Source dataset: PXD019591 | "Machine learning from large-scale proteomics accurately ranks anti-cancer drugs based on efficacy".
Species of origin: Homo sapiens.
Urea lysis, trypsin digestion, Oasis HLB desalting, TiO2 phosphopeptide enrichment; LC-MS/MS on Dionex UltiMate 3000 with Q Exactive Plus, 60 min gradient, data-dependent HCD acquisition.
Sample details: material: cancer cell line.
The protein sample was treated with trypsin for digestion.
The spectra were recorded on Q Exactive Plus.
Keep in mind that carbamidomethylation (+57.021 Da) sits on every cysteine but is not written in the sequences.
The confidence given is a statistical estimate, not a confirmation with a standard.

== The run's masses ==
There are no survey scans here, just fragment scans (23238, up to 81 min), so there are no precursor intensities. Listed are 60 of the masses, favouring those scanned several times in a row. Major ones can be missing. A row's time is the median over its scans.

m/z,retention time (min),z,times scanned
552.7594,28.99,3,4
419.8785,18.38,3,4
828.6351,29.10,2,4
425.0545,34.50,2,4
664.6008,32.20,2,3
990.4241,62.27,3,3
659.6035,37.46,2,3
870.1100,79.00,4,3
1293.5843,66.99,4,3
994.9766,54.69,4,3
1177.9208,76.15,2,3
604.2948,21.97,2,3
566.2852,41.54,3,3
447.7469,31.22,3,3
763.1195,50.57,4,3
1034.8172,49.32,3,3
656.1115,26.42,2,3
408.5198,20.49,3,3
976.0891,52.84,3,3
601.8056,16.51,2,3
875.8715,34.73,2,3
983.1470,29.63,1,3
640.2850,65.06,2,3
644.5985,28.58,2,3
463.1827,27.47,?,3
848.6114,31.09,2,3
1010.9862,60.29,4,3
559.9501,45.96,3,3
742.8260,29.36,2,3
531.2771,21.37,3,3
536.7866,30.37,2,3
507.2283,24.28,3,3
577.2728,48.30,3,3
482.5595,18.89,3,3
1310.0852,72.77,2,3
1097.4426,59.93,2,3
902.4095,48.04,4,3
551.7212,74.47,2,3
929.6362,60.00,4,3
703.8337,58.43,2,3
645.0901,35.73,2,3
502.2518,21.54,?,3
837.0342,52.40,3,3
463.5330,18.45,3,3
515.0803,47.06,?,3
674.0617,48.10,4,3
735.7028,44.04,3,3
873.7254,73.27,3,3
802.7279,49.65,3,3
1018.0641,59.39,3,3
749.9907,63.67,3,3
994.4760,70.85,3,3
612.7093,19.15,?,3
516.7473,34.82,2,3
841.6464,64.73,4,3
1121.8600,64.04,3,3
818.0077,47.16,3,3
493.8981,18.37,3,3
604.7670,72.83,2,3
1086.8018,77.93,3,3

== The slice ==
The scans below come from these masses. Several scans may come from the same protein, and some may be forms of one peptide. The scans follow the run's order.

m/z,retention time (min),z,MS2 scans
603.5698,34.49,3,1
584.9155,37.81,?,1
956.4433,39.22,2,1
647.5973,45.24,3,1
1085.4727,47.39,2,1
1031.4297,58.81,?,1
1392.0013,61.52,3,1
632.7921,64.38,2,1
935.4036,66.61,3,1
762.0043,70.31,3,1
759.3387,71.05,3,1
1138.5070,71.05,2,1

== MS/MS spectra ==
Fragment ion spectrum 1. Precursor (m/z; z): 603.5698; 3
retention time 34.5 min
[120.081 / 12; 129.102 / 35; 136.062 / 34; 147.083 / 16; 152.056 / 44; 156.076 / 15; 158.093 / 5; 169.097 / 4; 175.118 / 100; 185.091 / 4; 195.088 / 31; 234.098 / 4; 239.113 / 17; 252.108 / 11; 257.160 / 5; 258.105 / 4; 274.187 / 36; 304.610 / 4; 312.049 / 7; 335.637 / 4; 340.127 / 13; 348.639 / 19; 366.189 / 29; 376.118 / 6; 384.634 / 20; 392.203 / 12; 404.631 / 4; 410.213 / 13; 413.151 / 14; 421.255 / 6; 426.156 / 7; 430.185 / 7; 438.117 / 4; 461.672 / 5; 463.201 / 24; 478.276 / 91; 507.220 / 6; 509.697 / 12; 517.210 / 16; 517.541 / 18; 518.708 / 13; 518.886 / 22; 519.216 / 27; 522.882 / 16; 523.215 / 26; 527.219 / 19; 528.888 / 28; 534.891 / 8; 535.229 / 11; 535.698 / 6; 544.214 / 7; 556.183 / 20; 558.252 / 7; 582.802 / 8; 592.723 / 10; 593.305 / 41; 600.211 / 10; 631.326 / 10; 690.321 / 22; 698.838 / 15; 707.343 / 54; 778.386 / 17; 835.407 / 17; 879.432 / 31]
Fragment matches: none
Assignment: no peptide assigned

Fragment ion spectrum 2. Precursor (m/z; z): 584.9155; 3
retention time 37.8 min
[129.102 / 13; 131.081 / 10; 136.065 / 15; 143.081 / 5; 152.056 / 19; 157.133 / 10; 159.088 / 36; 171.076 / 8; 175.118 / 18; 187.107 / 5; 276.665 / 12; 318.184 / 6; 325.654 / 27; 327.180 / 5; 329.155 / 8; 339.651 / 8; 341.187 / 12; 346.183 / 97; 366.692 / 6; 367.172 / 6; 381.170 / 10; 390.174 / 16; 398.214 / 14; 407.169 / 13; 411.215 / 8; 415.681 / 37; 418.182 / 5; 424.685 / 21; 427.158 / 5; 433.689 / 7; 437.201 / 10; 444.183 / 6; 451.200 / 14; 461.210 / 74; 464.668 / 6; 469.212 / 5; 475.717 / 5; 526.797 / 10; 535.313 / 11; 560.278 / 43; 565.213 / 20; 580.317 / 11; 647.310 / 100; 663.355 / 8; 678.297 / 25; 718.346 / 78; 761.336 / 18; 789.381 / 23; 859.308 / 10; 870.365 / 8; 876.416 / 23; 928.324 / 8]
Fragment matches: 175.118 y1 +R, 346.183 y3 +GN, 461.210 y4 +D, 560.278 y5 +V, 647.310 y6 +S, 718.346 y7 +A, 789.381 y8 +A, 876.416 y9 +S, 329.155 y3-NH3, 444.183 y4-NH3, 327.180 b3-H3PO4, 398.214 b4-H3PO4, 565.213 b5-H3PO4, 678.297 b6-H3PO4, 339.651 b6-H3PO4^2, 859.308 b7-H2O, 390.174 b7-H3PO4^2, 433.689 b8-H3PO4^2, 469.212 b9-H3PO4^2, 143.081 internal AA, 187.107 internal SV
Assignment: S(ph)RTAS(ph)LTSAASVDGNR (65%) / SRT(ph)AS(ph)LTSAASVDGNR (35%)
Protein: Protein NDRG2 (NDRG2, Q9UN36)

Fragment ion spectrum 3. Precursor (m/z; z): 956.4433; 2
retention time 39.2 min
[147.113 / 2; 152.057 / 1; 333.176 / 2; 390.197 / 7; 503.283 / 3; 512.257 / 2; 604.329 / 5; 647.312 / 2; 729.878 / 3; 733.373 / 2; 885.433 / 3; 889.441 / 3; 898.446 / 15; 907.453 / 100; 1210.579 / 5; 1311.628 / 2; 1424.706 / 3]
Fragment matches: 147.113 y1 +K, 333.176 y3 +GE, 390.197 y4 +G, 503.283 y5 +L, 604.329 y6 +T, 733.373 y7 +E, 729.878 y14^2, 512.257 b5-H3PO4, 1210.579 b12-H3PO4, 1311.628 b13-H3PO4, 1424.706 b14-H3PO4, 907.453 precursor-H3PO4^2
Assignment: ASQS(ph)RPNSSALETLGGEK (45%) / AS(ph)QSRPNSSALETLGGEK (40%)
Protein: Serine/threonine-protein kinase 10 (STK10, O94804)

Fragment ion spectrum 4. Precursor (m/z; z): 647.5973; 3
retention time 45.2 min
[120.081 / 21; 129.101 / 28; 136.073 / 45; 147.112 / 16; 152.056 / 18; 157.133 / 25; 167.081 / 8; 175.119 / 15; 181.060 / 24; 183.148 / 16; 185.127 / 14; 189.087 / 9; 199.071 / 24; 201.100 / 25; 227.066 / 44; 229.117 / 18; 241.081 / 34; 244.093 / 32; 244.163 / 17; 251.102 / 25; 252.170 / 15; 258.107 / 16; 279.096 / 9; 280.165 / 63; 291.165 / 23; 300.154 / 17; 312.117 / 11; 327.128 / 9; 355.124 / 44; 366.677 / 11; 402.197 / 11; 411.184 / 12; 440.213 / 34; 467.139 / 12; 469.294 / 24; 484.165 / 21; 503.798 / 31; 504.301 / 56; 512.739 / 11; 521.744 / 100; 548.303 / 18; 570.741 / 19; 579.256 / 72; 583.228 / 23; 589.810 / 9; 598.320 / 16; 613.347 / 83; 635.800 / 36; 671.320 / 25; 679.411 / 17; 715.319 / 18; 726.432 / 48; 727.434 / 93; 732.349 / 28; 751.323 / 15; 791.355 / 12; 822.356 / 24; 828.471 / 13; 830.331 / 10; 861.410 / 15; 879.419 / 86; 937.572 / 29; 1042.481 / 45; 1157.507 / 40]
Fragment matches: 147.112 y1 +K, 291.165 y3 +SG, 548.303 y5 +KE, 830.331 y7 +S(ph)D, 570.741 y9^2 +YF, 129.101 y1-H2O, 402.197 y4-H2O, 732.349 y7-H3PO4, 366.677 y7-H3PO4^2, 879.419 y8-H3PO4, 440.213 y8-H3PO4^2, 1042.481 y9-H3PO4, 521.744 y9-H3PO4^2, 1157.507 y10-H3PO4, 579.256 y10-H3PO4^2, 635.800 y11-H3PO4^2, 671.320 y12-H3PO4^2, 227.066 b2-H2O, 355.124 b3-H2O, 484.165 b4-H2O, 157.133 internal AL-CO, 185.127 internal AL, 229.117 internal LD, 244.093 internal DQ, 251.102 internal DY-CO, 258.107 internal QE, 279.096 internal DY, 300.154 internal ALD, 120.081 imm. F, 136.073 imm. Y
Assignment: EDQEALDYFS(ph)DKESGK (99%)
Protein: Bcl-2-associated transcription factor 1 (BCLAF1, Q9NYF8)

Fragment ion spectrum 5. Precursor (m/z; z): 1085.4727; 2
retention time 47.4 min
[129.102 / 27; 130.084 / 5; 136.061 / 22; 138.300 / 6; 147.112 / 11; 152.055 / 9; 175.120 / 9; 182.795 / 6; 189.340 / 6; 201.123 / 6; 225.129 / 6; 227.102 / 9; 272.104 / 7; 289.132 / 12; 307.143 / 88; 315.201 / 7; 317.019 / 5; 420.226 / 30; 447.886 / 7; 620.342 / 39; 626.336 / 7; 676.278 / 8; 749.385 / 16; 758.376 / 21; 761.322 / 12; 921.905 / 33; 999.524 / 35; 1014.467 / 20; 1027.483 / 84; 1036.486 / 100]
Fragment matches: 147.112 y1 +K, 307.143 y2 +C, 420.226 y3 +I, 620.342 y5 +SL, 749.385 y6 +E, 999.524 y8 +HL, 129.102 y1-H2O, 130.084 y1-NH3, 289.132 y2-H2O, 921.905 y16-H3PO4^2, 1036.486 precursor-H3PO4^2, 201.123 internal SL
Assignment: KTS(ph)DANETEDHLESLICK (45%) / KTSDANET(ph)EDHLESLICK (35%) / KT(ph)SDANETEDHLESLICK (5%)
Protein: Nuclear cap-binding protein subunit 1 (NCBP1, Q09161)

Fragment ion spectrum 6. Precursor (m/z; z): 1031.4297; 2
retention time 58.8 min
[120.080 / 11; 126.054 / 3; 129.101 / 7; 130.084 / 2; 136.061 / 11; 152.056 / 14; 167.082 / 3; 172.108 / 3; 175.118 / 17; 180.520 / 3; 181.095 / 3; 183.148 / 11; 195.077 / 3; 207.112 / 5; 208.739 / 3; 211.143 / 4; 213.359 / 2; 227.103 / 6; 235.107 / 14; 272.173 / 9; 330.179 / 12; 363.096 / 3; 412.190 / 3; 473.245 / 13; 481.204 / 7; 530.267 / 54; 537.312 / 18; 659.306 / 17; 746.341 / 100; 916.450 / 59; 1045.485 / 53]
Fragment matches: 175.118 y1 +R, 473.245 y4 +PSN, 530.267 y5 +G, 659.306 y6 +E, 746.341 y7 +S, 916.450 y9 +GI, 1045.485 y10 +E, 235.107 b2 +FS, 330.179 b3-H2O, 207.112 a2, 120.080 imm. F
Assignment: FSLCS(ph)DNLEGISEGPSNR (85%)
Protein: GTPase-activating protein and VPS9 domain-containing protein 1 (GAPVD1, Q14C86)

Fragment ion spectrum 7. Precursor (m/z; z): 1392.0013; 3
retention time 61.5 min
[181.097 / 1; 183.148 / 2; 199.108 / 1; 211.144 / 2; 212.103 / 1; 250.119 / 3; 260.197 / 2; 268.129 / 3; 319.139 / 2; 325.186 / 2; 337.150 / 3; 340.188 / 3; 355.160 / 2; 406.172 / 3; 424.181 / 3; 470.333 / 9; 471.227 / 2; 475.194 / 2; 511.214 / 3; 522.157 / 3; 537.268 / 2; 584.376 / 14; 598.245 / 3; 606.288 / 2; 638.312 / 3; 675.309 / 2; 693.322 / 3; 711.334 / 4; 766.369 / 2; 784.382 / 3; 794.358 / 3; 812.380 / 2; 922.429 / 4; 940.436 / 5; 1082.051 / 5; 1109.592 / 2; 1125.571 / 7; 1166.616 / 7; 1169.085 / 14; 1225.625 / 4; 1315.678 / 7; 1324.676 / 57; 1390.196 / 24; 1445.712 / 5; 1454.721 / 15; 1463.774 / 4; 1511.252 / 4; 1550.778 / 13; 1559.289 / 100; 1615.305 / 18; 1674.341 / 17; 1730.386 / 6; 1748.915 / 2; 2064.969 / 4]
Fragment matches: 260.197 y2 +LK, 470.333 y4 +PL, 584.376 y5 +N, 1109.592 y10, 1166.616 y11 +G, 1463.774 y14 +PTV, 1748.915 y16 +ER, 1082.051 y20^2, 1125.571 y21^2 +S, 1169.085 y22^2 +S, 1225.625 y23^2 +L, 1324.676 y25^2 +PT, 1390.196 y26^2 +M, 1454.721 y27^2 +E, 1511.252 y28^2 +I, 1674.341 y31^2 +TQP, 1315.678 y25-H2O^2, 1445.712 y27-H2O^2, 1550.778 y29-H2O^2, 1615.305 y30-NH3^2, 522.157 b5-H2O, 181.097 internal PT-H2O, 183.148 internal PI-CO, 199.108 internal PT, 211.144 internal PI, 212.103 internal NP, 325.186 internal NPL, 340.188 internal PIE, 471.227 internal PIEM
Assignment: SSS(ph)PTSSLTQPIEMPTLSSSPTEERPTVGPGQQDNPLLK (55%) / SS(ph)SPTSSLTQPIEMPTLSSSPTEERPTVGPGQQDNPLLK (15%) / S(ph)SSPTSSLTQPIEMPTLSSSPTEERPTVGPGQQDNPLLK (10%)
Protein: Lysine-specific demethylase 3B (KDM3B, Q7LBC6), if the peptide is right

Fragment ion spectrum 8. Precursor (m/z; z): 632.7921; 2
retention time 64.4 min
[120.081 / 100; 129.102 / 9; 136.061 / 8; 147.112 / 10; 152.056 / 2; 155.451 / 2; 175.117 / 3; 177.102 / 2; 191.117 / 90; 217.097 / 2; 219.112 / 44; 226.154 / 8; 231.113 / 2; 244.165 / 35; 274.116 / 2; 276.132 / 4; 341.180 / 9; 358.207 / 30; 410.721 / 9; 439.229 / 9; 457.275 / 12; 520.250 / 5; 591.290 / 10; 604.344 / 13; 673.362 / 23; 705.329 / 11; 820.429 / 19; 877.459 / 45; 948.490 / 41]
Fragment matches: 147.112 y1 +K, 244.165 y2 +P, 358.207 y3 +N, 457.275 y4 +V, 604.344 y5 +F, 219.112 b2 +AF, 129.102 y1-H2O, 226.154 y2-H2O, 341.180 y3-NH3, 673.362 y6-H3PO4, 820.429 y7-H3PO4, 410.721 y7-H3PO4^2, 877.459 y8-H3PO4, 439.229 y8-H3PO4^2, 948.490 y9-H3PO4, 191.117 a2, 276.132 internal FAG, 120.081 imm. F
Assignment: AFAGFS(ph)FVNPK (99%)
Protein: Protein kinase C delta type (PRKCD, Q05655)

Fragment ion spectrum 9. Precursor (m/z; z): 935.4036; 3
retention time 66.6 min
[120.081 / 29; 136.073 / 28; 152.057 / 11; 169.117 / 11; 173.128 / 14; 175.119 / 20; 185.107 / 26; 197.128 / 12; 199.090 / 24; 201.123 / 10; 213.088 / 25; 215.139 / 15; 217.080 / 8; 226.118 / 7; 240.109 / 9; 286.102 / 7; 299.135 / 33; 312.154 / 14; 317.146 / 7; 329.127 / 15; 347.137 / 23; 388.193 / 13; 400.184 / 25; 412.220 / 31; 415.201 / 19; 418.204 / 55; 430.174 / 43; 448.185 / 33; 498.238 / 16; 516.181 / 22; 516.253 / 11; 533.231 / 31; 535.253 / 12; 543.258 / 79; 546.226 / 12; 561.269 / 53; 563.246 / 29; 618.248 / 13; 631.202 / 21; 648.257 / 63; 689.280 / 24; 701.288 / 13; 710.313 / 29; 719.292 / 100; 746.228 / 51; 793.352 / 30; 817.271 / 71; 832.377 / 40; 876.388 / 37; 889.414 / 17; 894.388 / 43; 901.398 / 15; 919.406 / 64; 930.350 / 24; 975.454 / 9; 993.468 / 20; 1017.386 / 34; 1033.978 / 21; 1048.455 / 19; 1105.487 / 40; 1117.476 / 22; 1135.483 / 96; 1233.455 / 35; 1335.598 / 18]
Fragment matches: 175.119 y1 +R, 516.181 y4 +SSS(ph), 631.202 y5 +D, 746.228 y6 +D, 817.271 y7 +A, 930.350 y8 +L, 1017.386 y9 +S, 1233.455 y11 +SE, 347.137 b3 +MSQ, 448.185 b4 +T, 561.269 b5 +L, 418.204 y4-H3PO4, 533.231 y5-H3PO4, 648.257 y6-H3PO4, 719.292 y7-H3PO4, 832.377 y8-H3PO4, 919.406 y9-H3PO4, 1048.455 y10-H3PO4, 1135.483 y11-H3PO4, 1335.598 y13-H3PO4, 329.127 b3-H2O, 430.174 b4-H2O, 543.258 b5-H2O, 1105.487 b10-H2O, 173.128 internal TV-CO, 197.128 internal TL-H2O, 201.123 internal TV, 215.139 internal TL, 217.080 internal SE, 299.135 internal SQT-H2O, 317.146 internal SQT, 400.184 internal PTSN, 563.246 internal PTSNY, 710.313 internal PTSNYF, 120.081 imm. F
Assignment: MSQTLPTSNYFTTVSESLADDSSS(ph)R (50%) / MSQTLPTSNYFTTVSESLADDSS(ph)SR (25%) / MSQTLPTSNYFTTVSESLADDS(ph)SSR (20%)
Protein: Lysine-specific demethylase 3B (KDM3B, Q7LBC6)

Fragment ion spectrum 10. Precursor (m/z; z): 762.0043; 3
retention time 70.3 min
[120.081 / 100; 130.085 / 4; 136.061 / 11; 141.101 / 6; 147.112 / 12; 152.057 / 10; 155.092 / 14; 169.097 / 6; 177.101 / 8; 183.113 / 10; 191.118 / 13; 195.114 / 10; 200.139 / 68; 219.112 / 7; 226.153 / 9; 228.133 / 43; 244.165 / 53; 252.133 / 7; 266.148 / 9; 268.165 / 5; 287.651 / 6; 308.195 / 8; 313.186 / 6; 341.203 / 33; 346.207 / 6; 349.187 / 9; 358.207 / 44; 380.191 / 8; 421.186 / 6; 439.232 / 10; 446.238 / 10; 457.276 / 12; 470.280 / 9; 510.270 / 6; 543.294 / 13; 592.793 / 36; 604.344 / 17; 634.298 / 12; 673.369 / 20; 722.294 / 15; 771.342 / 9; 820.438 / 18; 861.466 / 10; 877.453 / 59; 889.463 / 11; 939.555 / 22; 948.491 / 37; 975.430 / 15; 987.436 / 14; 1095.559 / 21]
Relative to scan 8, this peptide measures about 1019.42 Da heavier. Shared peaks include scan 8's y1, y2, y3, y4 and y5.
Fragment matches: 147.112 y1 +K, 244.165 y2 +P, 358.207 y3 +N, 457.276 y4 +V, 604.344 y5 +F, 771.342 y6 +S(ph), 975.430 y8 +GF, 228.133 b2 +NL, 130.085 y1-NH3, 226.153 y2-H2O, 673.369 y6-H3PO4, 820.438 y7-H3PO4, 877.453 y8-H3PO4, 439.232 y8-H3PO4^2, 948.491 y9-H3PO4, 1095.559 y10-H3PO4, 200.139 a2, 191.118 internal AF-CO, 219.112 internal AF, 120.081 imm. F
Assignment: NLIDSM(ox)DQSAFAGFS(ph)FVNPK (99%)
Protein: Protein kinase C delta type (PRKCD, Q05655)

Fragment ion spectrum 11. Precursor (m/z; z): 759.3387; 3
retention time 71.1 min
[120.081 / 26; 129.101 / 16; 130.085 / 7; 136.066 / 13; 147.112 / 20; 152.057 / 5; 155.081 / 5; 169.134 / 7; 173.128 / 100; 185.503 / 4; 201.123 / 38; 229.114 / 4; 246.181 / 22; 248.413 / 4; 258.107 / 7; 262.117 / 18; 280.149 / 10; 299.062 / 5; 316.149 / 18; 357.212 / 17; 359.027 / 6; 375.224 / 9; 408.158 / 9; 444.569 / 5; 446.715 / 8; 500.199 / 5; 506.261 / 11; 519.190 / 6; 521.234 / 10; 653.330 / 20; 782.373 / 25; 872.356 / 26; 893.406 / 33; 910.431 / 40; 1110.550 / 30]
Fragment matches: 147.112 y1 +K, 246.181 y2 +V, 375.224 y3 +E, 506.261 y4 +M, 653.330 y5 +F, 782.373 y6 +E, 910.431 y7 +Q, 1110.550 y9 +TV, 201.123 b2 +SL, 316.149 b3 +D, 129.101 y1-H2O, 130.085 y1-NH3, 357.212 y3-H2O, 893.406 y7-NH3, 446.715 y7-H2O^2, 500.199 b5-H2O, 872.356 b9-H3PO4, 173.128 a2, 155.081 internal GP, 258.107 internal QE, 408.158 internal EFM, 120.081 imm. F
Assignment: SLDSDLS(ph)DGPVTVQEFMEVK (60%) / SLDS(ph)DLSDGPVTVQEFMEVK (35%)
Protein: ARF GTPase-activating protein GIT2 (GIT2, Q14161)

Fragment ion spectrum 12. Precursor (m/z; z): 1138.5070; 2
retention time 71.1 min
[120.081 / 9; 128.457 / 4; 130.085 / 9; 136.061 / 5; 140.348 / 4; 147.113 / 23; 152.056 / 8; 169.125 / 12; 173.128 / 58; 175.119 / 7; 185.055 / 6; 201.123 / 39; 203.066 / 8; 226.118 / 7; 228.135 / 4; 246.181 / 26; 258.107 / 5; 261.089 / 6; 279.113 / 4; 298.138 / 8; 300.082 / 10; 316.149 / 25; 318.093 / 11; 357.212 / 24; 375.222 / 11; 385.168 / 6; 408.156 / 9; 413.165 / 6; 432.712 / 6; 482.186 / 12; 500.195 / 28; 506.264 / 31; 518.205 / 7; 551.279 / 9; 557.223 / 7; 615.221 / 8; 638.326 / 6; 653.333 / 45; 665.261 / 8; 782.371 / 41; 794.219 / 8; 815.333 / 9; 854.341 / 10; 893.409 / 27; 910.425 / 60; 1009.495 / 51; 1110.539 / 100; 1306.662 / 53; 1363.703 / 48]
Fragment matches: 147.113 y1 +K, 246.181 y2 +V, 375.222 y3 +E, 506.264 y4 +M, 653.333 y5 +F, 782.371 y6 +E, 910.425 y7 +Q, 1009.495 y8 +V, 1110.539 y9 +T, 1306.662 y11 +PV, 1363.703 y12 +G, 201.123 b2 +SL, 316.149 b3 +D, 518.205 b5 +SD, 130.085 y1-NH3, 357.212 y3-H2O, 893.409 y7-NH3, 298.138 b3-H2O, 385.168 b4-H2O, 500.195 b5-H2O, 815.333 b8-H3PO4, 173.128 a2, 185.055 internal DS-H2O, 203.066 internal DS, 228.135 internal VQ, 258.107 internal QE, 261.089 internal ME, 279.113 internal FM, 300.082 internal DSD-H2O, 318.093 internal DSD, 408.156 internal EFM, 120.081 imm. F
Assignment: SLDSDLS(ph)DGPVTVQEFMEVK (95%)
Protein: ARF GTPase-activating protein GIT2 (GIT2, Q14161)

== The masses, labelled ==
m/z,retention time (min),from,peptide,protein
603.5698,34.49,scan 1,unlabelled,-
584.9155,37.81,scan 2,S(ph)RTAS(ph)LTSAASVDGNR (site uncertain),NDRG2
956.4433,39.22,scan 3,ASQS(ph)RPNSSALETLGGEK (site uncertain),STK10
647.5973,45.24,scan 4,EDQEALDYFS(ph)DKESGK,BCLAF1
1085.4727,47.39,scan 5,KTS(ph)DANETEDHLESLICK (site uncertain),NCBP1
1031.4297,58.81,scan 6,FSLCS(ph)DNLEGISEGPSNR,GAPVD1
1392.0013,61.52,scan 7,SSS(ph)PTSSLTQPIEMPTLSSSPTEERPTVGPGQQDNPLLK (uncertain),"KDM3B, if the peptide is right"
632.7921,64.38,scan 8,AFAGFS(ph)FVNPK,PRKCD
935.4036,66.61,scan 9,MSQTLPTSNYFTTVSESLADDSSS(ph)R (site uncertain),KDM3B
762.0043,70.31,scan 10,NLIDSM(ox)DQSAFAGFS(ph)FVNPK,PRKCD
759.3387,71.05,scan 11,SLDSDLS(ph)DGPVTVQEFMEVK (site uncertain),GIT2
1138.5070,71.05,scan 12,SLDSDLS(ph)DGPVTVQEFMEVK,GIT2

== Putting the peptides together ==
- Scans 8 and 10: 2 peptides of Protein kinase C delta type (PRKCD, Q05655). These scans cover residues 650-669 of its 676 residues.